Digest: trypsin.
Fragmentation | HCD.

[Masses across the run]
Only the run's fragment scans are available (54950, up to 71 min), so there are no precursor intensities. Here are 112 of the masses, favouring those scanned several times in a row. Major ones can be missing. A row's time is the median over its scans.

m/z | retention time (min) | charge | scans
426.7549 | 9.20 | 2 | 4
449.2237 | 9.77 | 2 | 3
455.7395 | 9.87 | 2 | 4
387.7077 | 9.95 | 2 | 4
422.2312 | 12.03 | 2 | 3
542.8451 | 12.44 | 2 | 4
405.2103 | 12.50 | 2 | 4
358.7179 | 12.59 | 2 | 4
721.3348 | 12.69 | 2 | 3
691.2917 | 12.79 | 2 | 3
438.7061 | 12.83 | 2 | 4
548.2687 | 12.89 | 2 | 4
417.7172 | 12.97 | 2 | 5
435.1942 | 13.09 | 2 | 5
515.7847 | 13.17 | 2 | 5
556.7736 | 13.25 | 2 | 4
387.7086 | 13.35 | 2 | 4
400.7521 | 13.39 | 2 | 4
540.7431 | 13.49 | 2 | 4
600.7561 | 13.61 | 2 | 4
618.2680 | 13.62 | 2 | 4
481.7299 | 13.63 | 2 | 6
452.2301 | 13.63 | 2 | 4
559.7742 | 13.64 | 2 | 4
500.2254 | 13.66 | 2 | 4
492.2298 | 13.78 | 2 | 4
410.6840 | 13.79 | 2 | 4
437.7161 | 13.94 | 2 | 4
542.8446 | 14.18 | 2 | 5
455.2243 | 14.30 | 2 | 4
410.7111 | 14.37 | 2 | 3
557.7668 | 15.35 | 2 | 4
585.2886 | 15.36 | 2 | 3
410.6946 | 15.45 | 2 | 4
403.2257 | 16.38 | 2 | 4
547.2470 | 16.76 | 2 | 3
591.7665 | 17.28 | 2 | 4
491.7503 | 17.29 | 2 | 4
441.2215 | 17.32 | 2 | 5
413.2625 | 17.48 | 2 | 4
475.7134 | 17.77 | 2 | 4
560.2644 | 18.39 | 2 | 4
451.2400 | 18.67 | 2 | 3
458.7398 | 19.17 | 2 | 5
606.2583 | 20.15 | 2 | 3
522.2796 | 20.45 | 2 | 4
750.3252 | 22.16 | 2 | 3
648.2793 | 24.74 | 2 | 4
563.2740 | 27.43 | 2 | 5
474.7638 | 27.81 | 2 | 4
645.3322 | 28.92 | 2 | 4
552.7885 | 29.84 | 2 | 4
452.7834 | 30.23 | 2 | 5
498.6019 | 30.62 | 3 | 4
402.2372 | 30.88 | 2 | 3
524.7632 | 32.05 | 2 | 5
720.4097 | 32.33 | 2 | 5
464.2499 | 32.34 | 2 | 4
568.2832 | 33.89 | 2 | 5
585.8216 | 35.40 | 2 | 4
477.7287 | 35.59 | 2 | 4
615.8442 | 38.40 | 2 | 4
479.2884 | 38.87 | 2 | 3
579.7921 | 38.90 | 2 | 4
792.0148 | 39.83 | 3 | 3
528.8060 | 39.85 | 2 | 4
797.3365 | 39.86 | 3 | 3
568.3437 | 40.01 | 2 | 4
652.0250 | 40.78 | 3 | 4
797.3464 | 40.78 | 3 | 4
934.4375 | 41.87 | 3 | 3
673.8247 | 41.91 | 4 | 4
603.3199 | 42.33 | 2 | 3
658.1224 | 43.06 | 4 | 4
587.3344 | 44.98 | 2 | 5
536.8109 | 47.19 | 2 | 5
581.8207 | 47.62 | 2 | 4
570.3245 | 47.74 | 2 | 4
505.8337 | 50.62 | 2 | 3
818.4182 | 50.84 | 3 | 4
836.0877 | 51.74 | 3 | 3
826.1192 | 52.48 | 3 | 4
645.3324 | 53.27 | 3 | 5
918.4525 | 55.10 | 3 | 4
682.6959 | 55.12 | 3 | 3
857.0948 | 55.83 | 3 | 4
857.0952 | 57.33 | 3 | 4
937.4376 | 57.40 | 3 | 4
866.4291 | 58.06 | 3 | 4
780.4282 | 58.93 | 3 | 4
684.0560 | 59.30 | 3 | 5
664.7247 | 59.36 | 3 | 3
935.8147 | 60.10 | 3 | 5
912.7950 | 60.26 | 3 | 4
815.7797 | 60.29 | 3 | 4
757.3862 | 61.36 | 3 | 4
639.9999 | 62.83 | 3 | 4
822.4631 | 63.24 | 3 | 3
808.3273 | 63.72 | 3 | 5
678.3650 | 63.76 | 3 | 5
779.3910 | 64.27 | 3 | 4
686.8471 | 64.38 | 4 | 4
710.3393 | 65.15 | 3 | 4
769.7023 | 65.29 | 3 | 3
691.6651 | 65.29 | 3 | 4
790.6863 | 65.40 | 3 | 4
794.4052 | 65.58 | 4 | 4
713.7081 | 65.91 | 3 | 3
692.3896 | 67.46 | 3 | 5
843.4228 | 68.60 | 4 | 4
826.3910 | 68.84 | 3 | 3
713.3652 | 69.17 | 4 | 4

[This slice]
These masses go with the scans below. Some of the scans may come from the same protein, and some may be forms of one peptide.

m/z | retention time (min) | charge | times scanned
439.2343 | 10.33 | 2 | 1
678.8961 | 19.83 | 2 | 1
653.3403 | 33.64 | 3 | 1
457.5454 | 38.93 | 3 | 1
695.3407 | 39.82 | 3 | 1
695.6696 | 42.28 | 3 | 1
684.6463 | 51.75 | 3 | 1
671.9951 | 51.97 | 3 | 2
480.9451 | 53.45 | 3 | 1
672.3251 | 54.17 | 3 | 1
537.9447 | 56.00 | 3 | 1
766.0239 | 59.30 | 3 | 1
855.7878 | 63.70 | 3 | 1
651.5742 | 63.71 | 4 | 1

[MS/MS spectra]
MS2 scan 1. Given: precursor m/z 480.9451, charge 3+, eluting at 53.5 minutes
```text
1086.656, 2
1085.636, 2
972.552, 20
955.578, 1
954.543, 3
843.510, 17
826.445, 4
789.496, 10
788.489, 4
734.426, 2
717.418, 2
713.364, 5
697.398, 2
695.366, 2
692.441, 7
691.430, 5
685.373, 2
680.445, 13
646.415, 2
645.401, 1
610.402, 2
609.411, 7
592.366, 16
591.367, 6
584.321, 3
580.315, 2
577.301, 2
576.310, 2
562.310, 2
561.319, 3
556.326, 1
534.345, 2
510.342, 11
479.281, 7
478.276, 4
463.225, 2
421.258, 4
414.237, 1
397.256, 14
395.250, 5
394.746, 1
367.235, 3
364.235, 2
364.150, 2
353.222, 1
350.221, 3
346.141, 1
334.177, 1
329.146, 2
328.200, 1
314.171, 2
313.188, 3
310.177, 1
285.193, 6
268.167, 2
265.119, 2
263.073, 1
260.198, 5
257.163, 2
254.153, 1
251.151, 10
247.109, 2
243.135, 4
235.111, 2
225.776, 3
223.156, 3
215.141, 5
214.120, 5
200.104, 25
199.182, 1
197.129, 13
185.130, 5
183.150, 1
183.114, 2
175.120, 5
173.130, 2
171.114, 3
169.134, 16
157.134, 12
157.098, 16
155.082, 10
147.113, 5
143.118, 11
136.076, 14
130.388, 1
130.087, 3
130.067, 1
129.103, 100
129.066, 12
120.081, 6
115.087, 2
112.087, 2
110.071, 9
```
Peak assignments:
* 147.113 = y1+ +K
* 260.198 = y2+ +L
* 397.256 = y3+ +H
* 510.342 = y4+ +L
* 609.411 = y5+ +V
* 680.445 = y6+ +A
* 843.510 = y7+ +Y
* 972.552 = y8+ +E
* 1085.636 = y9+ +I
* 157.098 = b2+ +GV
* 214.120 = b3+ +G
* 130.087 = y1-NH3+
* 954.543 = y8-H2O+
* 580.315 = b7-H2O+
* 129.103 = a2+
* 129.066 = internal-GA
* 143.118 = internal-AV-CO
* 157.134 = internal-AI-CO
* 171.114 = internal-AV
* 185.130 = internal-AI
* 200.104 = internal-GAA
* 215.141 = internal-IE-CO
* 223.156 = internal-LH-CO
* 235.111 = internal-YA
* 243.135 = internal-IE
* 251.151 = internal-LH
* 313.188 = internal-GAAI
* 314.171 = internal-AIE
* 334.177 = internal-YAV
* 346.141 = internal-EYA-H2O
* 350.221 = internal-VLH
* 364.150 = internal-EYA
* 364.235 = internal-LHL
* 421.258 = internal-AVLH
* 110.071 = imm(H)
* 136.076 = imm(Y)
Proposed peptides:
* GVGAAIEYAVLHLK [99%]

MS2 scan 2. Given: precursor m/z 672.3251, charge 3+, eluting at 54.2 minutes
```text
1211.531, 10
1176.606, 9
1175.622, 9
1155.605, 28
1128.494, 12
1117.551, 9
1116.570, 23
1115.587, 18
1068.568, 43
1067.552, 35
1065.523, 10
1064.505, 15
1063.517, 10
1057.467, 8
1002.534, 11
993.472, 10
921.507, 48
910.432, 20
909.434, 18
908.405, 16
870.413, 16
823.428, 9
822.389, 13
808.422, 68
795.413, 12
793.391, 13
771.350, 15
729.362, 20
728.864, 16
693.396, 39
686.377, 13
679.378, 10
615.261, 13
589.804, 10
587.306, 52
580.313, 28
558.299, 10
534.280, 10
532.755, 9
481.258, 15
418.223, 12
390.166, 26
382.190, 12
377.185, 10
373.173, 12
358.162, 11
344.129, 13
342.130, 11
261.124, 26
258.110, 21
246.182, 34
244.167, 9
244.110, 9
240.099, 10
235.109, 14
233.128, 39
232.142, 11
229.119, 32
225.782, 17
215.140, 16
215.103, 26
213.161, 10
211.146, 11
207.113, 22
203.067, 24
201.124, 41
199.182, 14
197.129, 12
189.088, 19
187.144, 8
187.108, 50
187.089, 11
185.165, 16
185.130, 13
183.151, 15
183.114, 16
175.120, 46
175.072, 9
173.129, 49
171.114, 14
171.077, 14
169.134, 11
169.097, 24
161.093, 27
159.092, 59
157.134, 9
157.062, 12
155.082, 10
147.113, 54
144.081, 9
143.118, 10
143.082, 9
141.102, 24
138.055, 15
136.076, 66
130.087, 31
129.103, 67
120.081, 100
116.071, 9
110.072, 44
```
Peak assignments:
* 147.113 = y1+ +K
* 246.182 = y2+ +V
* 587.306 = y5+ +PED
* 686.377 = y6+ +V
* 823.428 = y7+ +H
* 1067.552 = y9+ +PF
* 534.280 = y9++
* 728.864 = y12++ +PYE
* 203.067 = b2+ +SN[+0.9840]
* 373.173 = b4+ +LG
* 129.103 = y1-H2O+
* 130.087 = y1-NH3+
* 589.804 = y10-H2O++
* 175.072 = a2+
* 342.130 = internal-PED
* 382.190 = internal-PFH
* 390.166 = internal-PYE
* 481.258 = internal-PFHV
* 771.350 = internal-PYEPFH
* 110.072 = imm(H)
* 120.081 = imm(F)
* 136.076 = imm(Y)
* 159.092 = imm(W)
* 729.362 = y12++ iso1
Proposed peptides:
* SN[+0.9840]LGWPYEPFHVPEDVK [98%]

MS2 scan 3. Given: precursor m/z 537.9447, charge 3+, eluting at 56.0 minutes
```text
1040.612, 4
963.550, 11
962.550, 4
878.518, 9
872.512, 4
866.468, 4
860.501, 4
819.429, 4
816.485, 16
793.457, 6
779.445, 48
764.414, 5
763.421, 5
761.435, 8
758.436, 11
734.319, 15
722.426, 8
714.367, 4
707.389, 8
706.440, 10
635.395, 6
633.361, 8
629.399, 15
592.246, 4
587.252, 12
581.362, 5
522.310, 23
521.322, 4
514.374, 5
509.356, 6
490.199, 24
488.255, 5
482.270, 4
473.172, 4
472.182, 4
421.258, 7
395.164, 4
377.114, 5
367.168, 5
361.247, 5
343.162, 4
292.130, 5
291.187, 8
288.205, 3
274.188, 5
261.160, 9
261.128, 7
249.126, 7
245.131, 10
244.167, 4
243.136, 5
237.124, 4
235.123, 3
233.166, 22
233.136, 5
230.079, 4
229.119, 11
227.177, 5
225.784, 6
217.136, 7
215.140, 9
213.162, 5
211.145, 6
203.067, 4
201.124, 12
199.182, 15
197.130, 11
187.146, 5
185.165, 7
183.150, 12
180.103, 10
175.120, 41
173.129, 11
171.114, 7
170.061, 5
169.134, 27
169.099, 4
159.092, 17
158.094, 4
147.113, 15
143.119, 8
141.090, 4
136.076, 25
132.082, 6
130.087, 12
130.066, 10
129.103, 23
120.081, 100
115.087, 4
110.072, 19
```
Peak assignments:
* 175.120 = y1+ +R
* 274.188 = y2+ +V
* 421.258 = y3+ +F
* 522.310 = y4+ +T
* 635.395 = y5+ +L
* 722.426 = y6+ +S
* 779.445 = y7+ +G
* 878.518 = y8+ +V
* 261.128 = b2+ +IM[+15.9949]
* 490.199 = b4+ +ND
* 587.252 = b5+ +P
* 734.319 = b6+ +F
* 158.094 = y1-NH3+
* 761.435 = y7-H2O+
* 860.501 = y8-H2O+
* 197.130 = b2-CH4SO+
* 472.182 = b4-H2O+
* 473.172 = b4-NH3+
* 233.136 = a2+
* 377.114 = internal-M[+15.9949]ND
* 488.255 = internal-PFVGS
* 120.081 = imm(F)
Proposed peptides:
* IM[+15.9949]NDPFVGSLTFVR [99%]

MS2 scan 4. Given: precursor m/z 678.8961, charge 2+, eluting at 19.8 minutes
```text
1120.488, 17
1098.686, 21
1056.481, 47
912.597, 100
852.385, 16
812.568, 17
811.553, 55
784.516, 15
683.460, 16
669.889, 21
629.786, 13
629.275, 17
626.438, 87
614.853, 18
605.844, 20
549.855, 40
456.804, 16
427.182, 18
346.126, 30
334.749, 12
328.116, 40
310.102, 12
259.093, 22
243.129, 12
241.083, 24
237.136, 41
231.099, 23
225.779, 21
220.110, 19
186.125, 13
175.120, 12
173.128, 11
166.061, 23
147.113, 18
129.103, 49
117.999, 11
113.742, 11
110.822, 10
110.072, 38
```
Peak assignments:
* 147.113 = y1+ +K
* 626.438 = y5+
* 811.553 = y7+ +GK
* 912.597 = y8+ +T
* 456.804 = y8++
* 549.855 = y10++ +SV
* 259.093 = b2+ +EE
* 346.126 = b3+ +S
* 605.844 = b11++
* 129.103 = y1-H2O+
* 241.083 = b2-H2O+
* 328.116 = b3-H2O+
* 427.182 = b4-H2O+
* 231.099 = a2+
* 669.889 = prec-H2O++
* 186.125 = internal-GK
Proposed peptides:
* EESVTGKPLLRK [99%]

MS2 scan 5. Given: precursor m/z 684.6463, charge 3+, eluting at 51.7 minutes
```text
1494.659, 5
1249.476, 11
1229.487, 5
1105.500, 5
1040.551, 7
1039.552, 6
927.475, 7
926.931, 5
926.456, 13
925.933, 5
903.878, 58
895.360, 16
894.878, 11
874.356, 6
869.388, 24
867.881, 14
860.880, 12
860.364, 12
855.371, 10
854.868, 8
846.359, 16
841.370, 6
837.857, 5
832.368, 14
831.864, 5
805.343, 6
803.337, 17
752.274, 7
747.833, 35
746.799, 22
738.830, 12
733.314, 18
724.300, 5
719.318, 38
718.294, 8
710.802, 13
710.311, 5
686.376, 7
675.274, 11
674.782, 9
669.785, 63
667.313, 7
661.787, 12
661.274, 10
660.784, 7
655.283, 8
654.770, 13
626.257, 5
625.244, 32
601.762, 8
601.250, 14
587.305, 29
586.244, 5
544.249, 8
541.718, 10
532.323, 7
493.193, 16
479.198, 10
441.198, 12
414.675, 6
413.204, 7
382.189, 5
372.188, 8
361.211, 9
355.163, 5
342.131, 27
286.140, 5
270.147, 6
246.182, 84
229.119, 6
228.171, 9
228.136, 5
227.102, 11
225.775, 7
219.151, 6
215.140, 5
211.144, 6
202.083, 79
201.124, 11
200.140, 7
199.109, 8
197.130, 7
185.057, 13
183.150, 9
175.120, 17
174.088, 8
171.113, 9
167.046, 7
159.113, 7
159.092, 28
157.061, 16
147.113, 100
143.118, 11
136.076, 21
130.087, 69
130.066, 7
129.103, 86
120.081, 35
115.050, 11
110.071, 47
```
Compared with scan 2, the neutral mass is about 36.96 Da heavier. The peaks in common include that scan's y1+, y2+, y5+ and y6+.
Peak assignments:
* 147.113 = y1+ +K
* 246.182 = y2+ +V
* 361.211 = y3+ +D
* 587.305 = y5+ +PE
* 686.376 = y6+ +V
* 1494.659 = y12+
* 747.833 = y12++
* 869.388 = y14++ +GW
* 925.933 = y15++ +L
* 202.083 = b2+ +SN
* 372.188 = b4+ +LG
* 1229.487 = b10+
* 733.314 = b12++ +HV
* 846.359 = b14++ +PE
* 903.878 = b15++ +D
* 129.103 = y1-H2O+
* 130.087 = y1-NH3+
* 228.171 = y2-H2O+
* 738.830 = y12-H2O++
* 831.864 = y13-H2O++
* 832.368 = y13-NH3++
* 860.880 = y14-NH3++
* 185.057 = b2-NH3+
* 355.163 = b4-NH3+
* 674.782 = b11-H2O++
* 675.274 = b11-NH3++
* 724.300 = b12-H2O++
* 837.857 = b14-NH3++
* 894.878 = b15-H2O++
* 895.360 = b15-NH3++
* 174.088 = a2+
* 143.118 = internal-LG-CO
* 171.113 = internal-LG
* 197.130 = internal-VP
* 199.109 = internal-PE-CO
* 200.140 = internal-NL-CO
* 227.102 = internal-PE
* 228.136 = internal-NL
* 342.131 = internal-PED
* 382.189 = internal-PFH
* 441.198 = internal-VPED
* 110.071 = imm(H)
* 120.081 = imm(F)
* 136.076 = imm(Y)
* 159.092 = imm(W)
Proposed peptides:
* SNLGWPYEPFHVPEDVK + a potassium ion in place of a proton (+37.956 Da) (site open) [90%]

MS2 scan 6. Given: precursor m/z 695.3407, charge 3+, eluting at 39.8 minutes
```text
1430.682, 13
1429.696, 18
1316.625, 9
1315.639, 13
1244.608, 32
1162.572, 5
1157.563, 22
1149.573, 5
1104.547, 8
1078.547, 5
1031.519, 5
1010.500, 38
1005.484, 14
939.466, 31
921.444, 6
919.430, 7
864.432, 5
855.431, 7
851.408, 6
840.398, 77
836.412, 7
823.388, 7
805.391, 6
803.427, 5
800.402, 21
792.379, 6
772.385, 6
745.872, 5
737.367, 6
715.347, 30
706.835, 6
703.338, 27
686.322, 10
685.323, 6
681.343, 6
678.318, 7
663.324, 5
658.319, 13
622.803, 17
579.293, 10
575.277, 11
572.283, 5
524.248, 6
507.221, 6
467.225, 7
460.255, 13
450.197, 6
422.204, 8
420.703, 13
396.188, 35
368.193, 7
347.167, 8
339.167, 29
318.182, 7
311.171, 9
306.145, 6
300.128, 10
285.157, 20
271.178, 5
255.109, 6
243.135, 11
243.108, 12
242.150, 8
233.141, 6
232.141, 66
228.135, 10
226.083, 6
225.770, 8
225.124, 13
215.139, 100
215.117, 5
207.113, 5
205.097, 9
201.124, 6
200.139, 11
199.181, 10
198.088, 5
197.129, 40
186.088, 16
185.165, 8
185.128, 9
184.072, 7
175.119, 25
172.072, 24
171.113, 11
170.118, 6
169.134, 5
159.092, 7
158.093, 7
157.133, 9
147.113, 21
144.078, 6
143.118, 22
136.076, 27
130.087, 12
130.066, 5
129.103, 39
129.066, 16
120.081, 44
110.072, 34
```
Peak assignments:
* 175.119 = y1+ +R
* 232.141 = y2+ +G
* 347.167 = y3+ +D
* 460.255 = y4+ +I
* 575.277 = y5+ +D
* 703.338 = y6+ +Q
* 840.398 = y7+ +H
* 420.703 = y7++
* 939.466 = y8+ +V
* 1010.500 = y9+ +A
* 1157.563 = y10+ +F
* 579.293 = y10++
* 622.803 = y11++ +S
* 1315.639 = y12+ +A
* 658.319 = y12++
* 1429.696 = y13+ +N
* 715.347 = y13++
* 800.402 = y15++ +GI
* 864.432 = y17++ +GA
* 921.444 = y18++ +N
* 243.135 = b2+ +EI
* 1244.608 = b13+
* 158.093 = y1-NH3+
* 215.117 = y2-NH3+
* 685.323 = y6-H2O+
* 686.322 = y6-NH3+
* 706.835 = y13-NH3++
* 855.431 = y17-H2O++
* 225.124 = b2-H2O+
* 339.167 = b3-H2O+
* 396.188 = b4-H2O+
* 467.225 = b5-H2O+
* 524.248 = b6-H2O+
* 823.388 = b9-NH3+
* 215.139 = a2+
* 129.066 = internal-GA
* 143.118 = internal-GI-CO
* 144.078 = internal-NG-CO
* 171.113 = internal-GI
* 172.072 = internal-NG
* 186.088 = internal-NA
* 200.139 = internal-IN-CO
* 228.135 = internal-IN
* 242.150 = internal-AGI
* 243.108 = internal-NGA
* 285.157 = internal-ING
* 306.145 = internal-ASF
* 318.182 = internal-FAV
* 110.072 = imm(H)
* 120.081 = imm(F)
Proposed peptides:
* EINGAGINASFAVHQDIDGR [99%]

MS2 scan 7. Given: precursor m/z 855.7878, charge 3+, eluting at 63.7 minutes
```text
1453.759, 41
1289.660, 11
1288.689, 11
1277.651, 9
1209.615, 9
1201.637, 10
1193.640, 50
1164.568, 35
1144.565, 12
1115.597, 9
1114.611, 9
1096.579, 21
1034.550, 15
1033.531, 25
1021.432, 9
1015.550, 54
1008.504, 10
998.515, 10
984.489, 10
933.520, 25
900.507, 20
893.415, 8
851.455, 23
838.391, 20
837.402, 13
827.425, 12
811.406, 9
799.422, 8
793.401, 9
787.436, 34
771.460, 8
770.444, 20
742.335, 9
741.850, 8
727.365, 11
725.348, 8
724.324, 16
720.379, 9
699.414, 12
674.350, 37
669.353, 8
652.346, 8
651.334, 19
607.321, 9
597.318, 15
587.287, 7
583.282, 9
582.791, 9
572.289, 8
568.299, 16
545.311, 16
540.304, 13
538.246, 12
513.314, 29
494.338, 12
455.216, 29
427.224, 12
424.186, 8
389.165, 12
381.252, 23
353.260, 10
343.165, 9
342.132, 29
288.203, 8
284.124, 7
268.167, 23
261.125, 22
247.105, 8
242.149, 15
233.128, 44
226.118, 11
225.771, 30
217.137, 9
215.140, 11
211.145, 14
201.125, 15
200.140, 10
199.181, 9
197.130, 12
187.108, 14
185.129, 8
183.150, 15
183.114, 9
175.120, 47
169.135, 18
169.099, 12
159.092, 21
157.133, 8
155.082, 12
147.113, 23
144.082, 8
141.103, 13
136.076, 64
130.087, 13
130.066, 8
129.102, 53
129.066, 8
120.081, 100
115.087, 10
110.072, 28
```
Peak assignments:
* 175.120 = y1+ +R
* 288.203 = y2+ +I
* 545.311 = y4+ +EQ
* 674.350 = y5+ +E
* 787.436 = y6+ +I
* 900.507 = y7+ +L
* 1015.550 = y8+ +D
* 1114.611 = y9+ +V
* 1201.637 = y10+ +S
* 1288.689 = y11+ +S
* 242.149 = b2+ +IQ
* 607.321 = b5+ +VEH
* 1033.531 = b9+
* 1164.568 = b10+ +M
* 582.791 = b10++
* 1277.651 = b11+ +I
* 998.515 = y8-NH3+
* 1096.579 = y9-H2O+
* 389.165 = internal-SSVD
* 110.072 = imm(H)
Proposed peptides:
* IQVEHPVTEMISSVDLIEEQIR [90%]

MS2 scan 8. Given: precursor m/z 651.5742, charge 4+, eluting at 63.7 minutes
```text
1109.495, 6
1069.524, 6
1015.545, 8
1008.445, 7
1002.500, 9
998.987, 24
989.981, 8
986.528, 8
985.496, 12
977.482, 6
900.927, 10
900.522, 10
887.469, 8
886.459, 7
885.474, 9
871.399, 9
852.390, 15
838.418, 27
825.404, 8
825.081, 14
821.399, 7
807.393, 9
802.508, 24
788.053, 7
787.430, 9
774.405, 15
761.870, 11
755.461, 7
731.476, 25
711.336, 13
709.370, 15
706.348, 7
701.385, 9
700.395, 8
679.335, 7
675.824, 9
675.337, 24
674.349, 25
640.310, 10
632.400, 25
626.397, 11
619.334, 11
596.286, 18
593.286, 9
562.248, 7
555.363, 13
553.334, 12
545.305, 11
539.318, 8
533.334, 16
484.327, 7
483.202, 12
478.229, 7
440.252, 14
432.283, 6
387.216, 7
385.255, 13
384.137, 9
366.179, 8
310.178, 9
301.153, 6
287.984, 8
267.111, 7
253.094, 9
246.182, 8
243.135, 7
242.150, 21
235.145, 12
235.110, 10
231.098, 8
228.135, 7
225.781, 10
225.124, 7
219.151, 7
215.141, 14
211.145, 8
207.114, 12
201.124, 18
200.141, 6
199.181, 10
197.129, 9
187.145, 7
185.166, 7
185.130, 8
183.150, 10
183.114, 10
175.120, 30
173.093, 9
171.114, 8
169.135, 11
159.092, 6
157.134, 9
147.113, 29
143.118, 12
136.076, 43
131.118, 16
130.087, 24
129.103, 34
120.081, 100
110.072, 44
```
Peak assignments:
* 175.120 = y1+ +R
* 545.305 = y4+ +EQI
* 674.349 = y5+ +E
* 787.430 = y6+ +I
* 900.522 = y7+ +L
* 1015.545 = y8+ +D
* 701.385 = y12++
* 900.927 = y15++ +TE[+37.9559]M
* 998.987 = y17++ +PV
* 788.053 = y20+++ +VEH
* 242.150 = b2+ +IQ
* 852.390 = b15++
* 989.981 = y17-H2O++
* 225.124 = b2-NH3+
* 887.469 = b8-NH3+
* 110.072 = imm(H)
Proposed peptides:
* IQVEHPVTEMISSVDLIEEQIR, carrying a potassium ion in place of a proton (+37.956 Da) at an undetermined site [40%]

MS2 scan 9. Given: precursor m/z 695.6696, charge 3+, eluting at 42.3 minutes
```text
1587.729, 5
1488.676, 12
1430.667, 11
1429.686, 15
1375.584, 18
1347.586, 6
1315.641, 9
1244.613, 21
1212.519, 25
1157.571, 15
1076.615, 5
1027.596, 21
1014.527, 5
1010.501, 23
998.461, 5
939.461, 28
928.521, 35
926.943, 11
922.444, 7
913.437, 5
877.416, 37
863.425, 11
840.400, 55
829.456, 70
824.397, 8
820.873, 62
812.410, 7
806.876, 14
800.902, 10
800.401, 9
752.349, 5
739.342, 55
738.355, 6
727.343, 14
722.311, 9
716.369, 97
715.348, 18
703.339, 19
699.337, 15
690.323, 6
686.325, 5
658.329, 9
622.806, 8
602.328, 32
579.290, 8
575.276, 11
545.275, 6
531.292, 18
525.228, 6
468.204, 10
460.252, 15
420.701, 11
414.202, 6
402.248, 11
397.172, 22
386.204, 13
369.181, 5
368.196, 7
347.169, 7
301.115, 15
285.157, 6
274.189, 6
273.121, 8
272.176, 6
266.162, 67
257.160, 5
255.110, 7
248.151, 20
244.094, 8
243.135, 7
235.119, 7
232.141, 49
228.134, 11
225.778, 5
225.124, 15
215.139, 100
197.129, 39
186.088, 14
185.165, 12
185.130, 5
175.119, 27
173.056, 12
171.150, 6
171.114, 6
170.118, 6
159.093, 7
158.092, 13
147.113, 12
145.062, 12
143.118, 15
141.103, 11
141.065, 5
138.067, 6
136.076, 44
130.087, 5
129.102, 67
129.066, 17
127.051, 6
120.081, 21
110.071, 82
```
Against scan 6, the neutral mass is about 0.99 Da heavier. Recurring here: scan 6's y10+, y10++, y11++, y12+, y12++, y13+, y13++ and y15++.
Peak assignments:
* 175.119 = y1+ +R
* 232.141 = y2+ +G
* 347.169 = y3+ +D
* 460.252 = y4+ +I
* 575.276 = y5+ +D
* 703.339 = y6+ +Q
* 840.400 = y7+ +H
* 420.701 = y7++
* 939.461 = y8+ +V
* 1010.501 = y9+ +A
* 1157.571 = y10+ +F
* 579.290 = y10++
* 1244.613 = y11+ +S
* 622.806 = y11++
* 1315.641 = y12+ +A
* 658.329 = y12++
* 1429.686 = y13+ +N
* 715.348 = y13++
* 800.401 = y15++ +GI
* 243.135 = b2+ +EI
* 158.092 = y1-NH3+
* 922.444 = y8-NH3+
* 913.437 = y18-NH3++
* 225.124 = b2-H2O+
* 397.172 = b4-H2O+
* 468.204 = b5-H2O+
* 525.228 = b6-H2O+
* 215.139 = a2+
* 186.088 = internal-GAG
* 244.094 = internal-N[+0.9840]GA
* 255.110 = internal-NAS-H2O
* 273.121 = internal-NAS
* 285.157 = internal-GIN
* 301.115 = internal-N[+0.9840]GAG
* 386.204 = internal-INAS
* 110.071 = imm(H)
* 120.081 = imm(F)
* 800.902 = y15++ iso1
Proposed peptides:
* EIN[+0.9840]GAGINASFAVHQDIDGR [98%]

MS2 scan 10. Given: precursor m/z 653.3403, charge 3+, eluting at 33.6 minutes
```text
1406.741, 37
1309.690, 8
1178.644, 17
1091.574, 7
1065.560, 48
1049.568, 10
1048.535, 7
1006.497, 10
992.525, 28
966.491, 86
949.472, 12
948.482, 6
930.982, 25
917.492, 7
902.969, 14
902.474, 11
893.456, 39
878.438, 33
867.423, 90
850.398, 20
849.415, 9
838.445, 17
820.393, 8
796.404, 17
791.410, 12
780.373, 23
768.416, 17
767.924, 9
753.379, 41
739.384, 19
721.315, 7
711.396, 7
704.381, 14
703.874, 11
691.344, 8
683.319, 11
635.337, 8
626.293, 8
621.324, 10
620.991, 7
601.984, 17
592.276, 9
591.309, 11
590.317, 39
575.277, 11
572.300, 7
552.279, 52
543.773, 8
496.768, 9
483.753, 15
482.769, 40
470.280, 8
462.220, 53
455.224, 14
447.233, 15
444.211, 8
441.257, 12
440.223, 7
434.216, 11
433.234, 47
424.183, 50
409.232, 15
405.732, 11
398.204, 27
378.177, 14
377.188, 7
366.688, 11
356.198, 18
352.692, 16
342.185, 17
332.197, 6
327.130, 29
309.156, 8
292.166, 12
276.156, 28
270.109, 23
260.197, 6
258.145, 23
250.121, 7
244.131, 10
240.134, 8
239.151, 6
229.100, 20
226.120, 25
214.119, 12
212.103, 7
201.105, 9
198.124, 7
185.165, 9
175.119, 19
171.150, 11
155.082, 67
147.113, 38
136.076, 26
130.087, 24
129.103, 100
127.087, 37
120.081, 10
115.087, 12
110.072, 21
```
Peak assignments:
* 147.113 = y1+ +K
* 276.156 = y2+ +E
* 462.220 = y4+ +GE
* 590.317 = y5+ +K
* 753.379 = y6+ +Y
* 867.423 = y7+ +N
* 434.216 = y7++
* 966.491 = y8+ +V
* 483.753 = y8++
* 1065.560 = y9+ +V
* 1178.644 = y10+ +I
* 1309.690 = y11+ +M
* 1406.741 = y12+ +P
* 703.874 = y12++
* 767.924 = y13++ +K
* 902.474 = y16++ +PGD
* 601.984 = y16+++
* 930.982 = y17++ +G
* 620.991 = y17+++
* 155.082 = b2+ +PG
* 309.156 = b4+ +PG
* 424.183 = b5+ +D
* 552.279 = b6+ +K
* 780.373 = b8+ +PM
* 893.456 = b9+ +I
* 447.233 = b9++
* 992.525 = b10+ +V
* 496.768 = b10++
* 129.103 = y1-H2O+
* 130.087 = y1-NH3+
* 258.145 = y2-H2O+
* 444.211 = y4-H2O+
* 572.300 = y5-H2O+
* 849.415 = y7-H2O+
* 850.398 = y7-NH3+
* 948.482 = y8-H2O+
* 949.472 = y8-NH3+
* 1048.535 = y9-NH3+
* 127.087 = a2+
* 201.105 = internal-PM-CO
* 212.103 = internal-GPG
* 214.119 = internal-VN
* 229.100 = internal-PM
* 244.131 = internal-DK
* 270.109 = internal-PGD
* 292.166 = internal-YK
* 327.130 = internal-GPGD
* 342.185 = internal-PMI
* 398.204 = internal-PGDK
* 441.257 = internal-PMIV
* 470.280 = internal-KPMI
* 136.076 = imm(Y)
* 621.324 = y17+++ iso1
* 704.381 = y12++ iso1
* 902.969 = y16++ iso1
Proposed peptides:
* PGPGDKPMIVVNYKGEEK [99%]

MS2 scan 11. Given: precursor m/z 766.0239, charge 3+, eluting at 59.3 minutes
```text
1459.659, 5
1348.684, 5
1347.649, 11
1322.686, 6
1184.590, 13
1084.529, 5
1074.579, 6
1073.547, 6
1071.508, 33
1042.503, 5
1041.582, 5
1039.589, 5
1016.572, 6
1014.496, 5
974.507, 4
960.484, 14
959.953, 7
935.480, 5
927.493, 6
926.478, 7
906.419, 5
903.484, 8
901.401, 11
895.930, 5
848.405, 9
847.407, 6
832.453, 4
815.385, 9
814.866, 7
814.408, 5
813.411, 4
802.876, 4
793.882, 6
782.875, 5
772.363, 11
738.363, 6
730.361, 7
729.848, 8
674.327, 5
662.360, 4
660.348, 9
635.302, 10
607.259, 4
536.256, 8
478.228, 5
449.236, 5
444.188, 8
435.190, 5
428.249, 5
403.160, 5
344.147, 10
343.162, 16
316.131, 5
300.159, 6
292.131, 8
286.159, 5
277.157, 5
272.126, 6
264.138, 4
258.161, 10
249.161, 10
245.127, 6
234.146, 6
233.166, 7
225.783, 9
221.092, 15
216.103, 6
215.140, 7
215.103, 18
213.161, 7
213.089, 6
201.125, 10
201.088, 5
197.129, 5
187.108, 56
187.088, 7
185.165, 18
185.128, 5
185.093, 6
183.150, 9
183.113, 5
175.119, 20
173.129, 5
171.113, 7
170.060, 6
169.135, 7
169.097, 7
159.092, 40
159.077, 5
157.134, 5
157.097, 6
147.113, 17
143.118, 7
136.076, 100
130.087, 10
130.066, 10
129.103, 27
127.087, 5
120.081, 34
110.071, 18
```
Peak assignments:
* 147.113 = y1+ +K
* 234.146 = y2+ +S
* 449.236 = y4+ +NT
* 635.302 = y6+ +AD
* 772.363 = y7+ +H
* 901.401 = y8+ +E
* 1014.496 = y9+ +L
* 1071.508 = y10+ +G
* 536.256 = y10++
* 1184.590 = y11+ +L
* 1347.649 = y12+ +Y
* 674.327 = y12++
* 738.363 = y13++ +Q
* 802.876 = y14++ +E
* 895.930 = y15++ +W
* 959.953 = y17++ +GA
* 215.103 = b2+ +DV
* 435.190 = b4+ +YG
* 129.103 = y1-H2O+
* 130.087 = y1-NH3+
* 159.092 = y3-H2O++
* 729.848 = y13-NH3++
* 793.882 = y14-H2O++
* 187.108 = a2+
* 143.118 = internal-LG-CO
* 171.113 = internal-LG
* 221.092 = internal-YG
* 249.161 = internal-YL-CO
* 277.157 = internal-YL
* 292.131 = internal-QY
* 316.131 = internal-WE
* 444.188 = internal-WEQ
* 110.071 = imm(H)
* 136.076 = imm(Y)
Proposed peptides:
* DVYGAWEQYLGLEHADNTSK [99%]

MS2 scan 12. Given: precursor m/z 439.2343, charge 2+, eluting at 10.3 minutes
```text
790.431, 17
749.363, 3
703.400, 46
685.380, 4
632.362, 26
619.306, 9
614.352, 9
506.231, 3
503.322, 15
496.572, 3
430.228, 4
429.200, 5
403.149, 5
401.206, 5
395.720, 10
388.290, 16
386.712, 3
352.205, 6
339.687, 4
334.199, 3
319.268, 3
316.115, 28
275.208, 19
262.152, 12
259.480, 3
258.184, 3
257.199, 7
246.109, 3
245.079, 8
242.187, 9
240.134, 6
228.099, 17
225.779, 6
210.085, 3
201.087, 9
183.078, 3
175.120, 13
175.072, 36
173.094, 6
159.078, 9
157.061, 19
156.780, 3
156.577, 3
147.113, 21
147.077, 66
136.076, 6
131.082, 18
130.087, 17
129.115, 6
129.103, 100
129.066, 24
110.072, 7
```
Peak assignments:
* 147.113 = y1+ +K
* 275.208 = y2+ +K
* 388.290 = y3+ +L
* 503.322 = y4+ +D
* 632.362 = y5+ +E
* 703.400 = y6+ +A
* 352.205 = y6++
* 790.431 = y7+ +S
* 395.720 = y7++
* 175.072 = b2+ +SS
* 246.109 = b3+ +A
* 129.103 = y1-H2O+
* 130.087 = y1-NH3+
* 257.199 = y2-H2O+
* 258.184 = y2-NH3+
* 614.352 = y5-H2O+
* 386.712 = y7-H2O++
* 157.061 = b2-H2O+
* 228.099 = b3-H2O+
* 147.077 = a2+
* 430.228 = prec-H2O++
* 131.082 = internal-SA-CO
* 159.078 = internal-SA
* 173.094 = internal-AE-CO
* 183.078 = internal-AE-H2O
* 201.087 = internal-AE
* 242.187 = internal-LK
* 245.079 = internal-ED
* 316.115 = internal-AED
* 403.149 = internal-SAED
* 429.200 = internal-AEDL
Proposed peptides:
* SSAEDLKK [99%]

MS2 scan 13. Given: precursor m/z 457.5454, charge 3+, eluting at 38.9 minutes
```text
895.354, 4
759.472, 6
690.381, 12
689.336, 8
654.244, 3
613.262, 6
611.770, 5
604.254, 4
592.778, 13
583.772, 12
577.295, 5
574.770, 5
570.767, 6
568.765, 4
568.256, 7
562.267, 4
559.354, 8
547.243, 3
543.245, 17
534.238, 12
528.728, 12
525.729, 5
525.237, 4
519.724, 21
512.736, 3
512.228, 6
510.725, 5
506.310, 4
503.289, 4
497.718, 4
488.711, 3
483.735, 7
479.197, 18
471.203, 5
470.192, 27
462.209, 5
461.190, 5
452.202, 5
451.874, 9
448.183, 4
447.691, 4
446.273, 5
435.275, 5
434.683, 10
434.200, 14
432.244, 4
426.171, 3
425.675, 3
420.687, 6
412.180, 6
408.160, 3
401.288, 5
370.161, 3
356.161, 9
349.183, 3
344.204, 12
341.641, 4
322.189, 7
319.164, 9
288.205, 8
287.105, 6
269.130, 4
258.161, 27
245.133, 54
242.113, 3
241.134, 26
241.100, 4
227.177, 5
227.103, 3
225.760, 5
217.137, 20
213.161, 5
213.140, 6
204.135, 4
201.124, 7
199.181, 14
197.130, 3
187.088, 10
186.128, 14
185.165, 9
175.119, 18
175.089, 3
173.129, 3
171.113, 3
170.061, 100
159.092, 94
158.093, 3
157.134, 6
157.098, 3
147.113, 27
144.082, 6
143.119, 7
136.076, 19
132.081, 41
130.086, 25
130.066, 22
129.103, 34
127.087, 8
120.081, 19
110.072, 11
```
Peak assignments:
* 147.113 = y1+ +K
* 319.164 = y3+ +GD
* 432.244 = y4+ +I
* 503.289 = y5+ +A
* 420.687 = y8++ +GIE[+37.9469]
* 543.245 = y11++ +SGT
* 592.778 = y12++ +V
* 129.103 = y1-H2O+
* 130.086 = y1-NH3+
* 412.180 = y8-NH3++
* 462.209 = y9-H2O++
* 534.238 = y11-H2O++
* 583.772 = y12-H2O++
* 258.161 = a2+
* 451.874 = prec-NH3+++
* 159.092 = imm(W)
Proposed peptides:
* WVSGTGIEAIGDK and a calcium ion in place of two protons (+37.947 Da), position not fixed by the fragments [90%]

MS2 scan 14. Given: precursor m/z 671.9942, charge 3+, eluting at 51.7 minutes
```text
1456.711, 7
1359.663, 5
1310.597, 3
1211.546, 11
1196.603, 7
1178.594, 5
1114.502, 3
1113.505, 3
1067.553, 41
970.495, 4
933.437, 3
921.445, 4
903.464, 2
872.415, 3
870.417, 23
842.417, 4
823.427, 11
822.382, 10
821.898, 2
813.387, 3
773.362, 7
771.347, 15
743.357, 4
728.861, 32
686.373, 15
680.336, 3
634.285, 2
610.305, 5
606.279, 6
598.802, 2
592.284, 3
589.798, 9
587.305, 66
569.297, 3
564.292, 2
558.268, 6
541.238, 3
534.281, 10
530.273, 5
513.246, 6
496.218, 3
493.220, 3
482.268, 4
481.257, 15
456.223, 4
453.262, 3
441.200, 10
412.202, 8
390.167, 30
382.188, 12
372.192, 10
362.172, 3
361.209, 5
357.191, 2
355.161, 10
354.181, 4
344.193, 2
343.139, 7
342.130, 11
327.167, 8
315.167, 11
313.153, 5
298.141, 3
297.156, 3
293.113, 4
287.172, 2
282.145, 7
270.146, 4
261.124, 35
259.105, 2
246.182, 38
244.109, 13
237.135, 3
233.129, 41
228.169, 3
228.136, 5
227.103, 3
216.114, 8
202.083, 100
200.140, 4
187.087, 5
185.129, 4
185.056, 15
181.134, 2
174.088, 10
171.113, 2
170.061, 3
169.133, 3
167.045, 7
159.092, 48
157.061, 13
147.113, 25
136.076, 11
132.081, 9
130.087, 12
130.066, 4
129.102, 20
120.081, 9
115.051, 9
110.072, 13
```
Against scan 2, this peptide measures about 0.99 Da lighter. Shared peaks include scan 2's y1+, y2+, y5+, y6+, y7+, y9+, y9++ and y12++.
Peak assignments:
* 147.113 = y1+ +K
* 246.182 = y2+ +V
* 361.209 = y3+ +D
* 587.305 = y5+ +PE
* 686.373 = y6+ +V
* 823.427 = y7+ +H
* 970.495 = y8+ +F
* 1067.553 = y9+ +P
* 534.281 = y9++
* 1196.603 = y10+ +E
* 598.802 = y10++
* 1359.663 = y11+ +Y
* 680.336 = y11++
* 1456.711 = y12+ +P
* 728.861 = y12++
* 821.898 = y13++ +W
* 202.083 = b2+ +SN
* 315.167 = b3+ +L
* 372.192 = b4+ +G
* 558.268 = b5+ +W
* 129.102 = y1-H2O+
* 130.087 = y1-NH3+
* 228.169 = y2-H2O+
* 569.297 = y5-H2O+
* 1178.594 = y10-H2O+
* 589.798 = y10-H2O++
* 813.387 = y13-NH3++
* 185.056 = b2-NH3+
* 297.156 = b3-H2O+
* 298.141 = b3-NH3+
* 354.181 = b4-H2O+
* 355.161 = b4-NH3+
* 541.238 = b5-NH3+
* 1310.597 = b11-H2O+
* 174.088 = a2+
* 287.172 = a3+
* 344.193 = a4+
* 530.273 = a5+
* 171.113 = internal-LG
* 200.140 = internal-NL-CO
* 216.114 = internal-GW-CO
* 227.103 = internal-EP
* 228.136 = internal-NL
* 233.129 = internal-PY-CO
* 237.135 = internal-HV
* 244.109 = internal-GW
* 261.124 = internal-PY
* 293.113 = internal-YE
* 342.130 = internal-PED
* 357.191 = internal-LGW
* 382.188 = internal-PFH
* 390.167 = internal-PYE
* 441.200 = internal-VPED
* 481.257 = internal-PFHV
* 634.285 = internal-PYEPF
* 771.347 = internal-PYEPFH
* 110.072 = imm(H)
* 120.081 = imm(F)
* 136.076 = imm(Y)
* 159.092 = imm(W)
Proposed peptides:
* SNLGWPYEPFHVPEDVK [99%]

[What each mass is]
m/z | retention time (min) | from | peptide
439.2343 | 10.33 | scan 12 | SSAEDLKK
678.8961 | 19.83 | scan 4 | EESVTGKPLLRK
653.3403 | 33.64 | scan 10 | PGPGDKPMIVVNYKGEEK
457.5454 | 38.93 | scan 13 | WVSGTGIEAIGDK with a calcium ion in place of two protons (+37.947 Da) (unlocalised)
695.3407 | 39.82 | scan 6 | EINGAGINASFAVHQDIDGR
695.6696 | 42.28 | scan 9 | EIN[+0.9840]GAGINASFAVHQDIDGR
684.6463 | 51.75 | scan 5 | SNLGWPYEPFHVPEDVK + a potassium ion in place of a proton (+37.956 Da) (site open)
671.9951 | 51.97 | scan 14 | SNLGWPYEPFHVPEDVK
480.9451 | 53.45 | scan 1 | GVGAAIEYAVLHLK
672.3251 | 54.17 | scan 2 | SN[+0.9840]LGWPYEPFHVPEDVK
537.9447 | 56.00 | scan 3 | IM[+15.9949]NDPFVGSLTFVR
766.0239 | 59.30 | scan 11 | DVYGAWEQYLGLEHADNTSK
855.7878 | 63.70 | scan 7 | IQVEHPVTEMISSVDLIEEQIR
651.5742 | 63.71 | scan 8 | IQVEHPVTEMISSVDLIEEQIR and a potassium ion in place of a proton (+37.956 Da), position not fixed by the fragments (only a guess)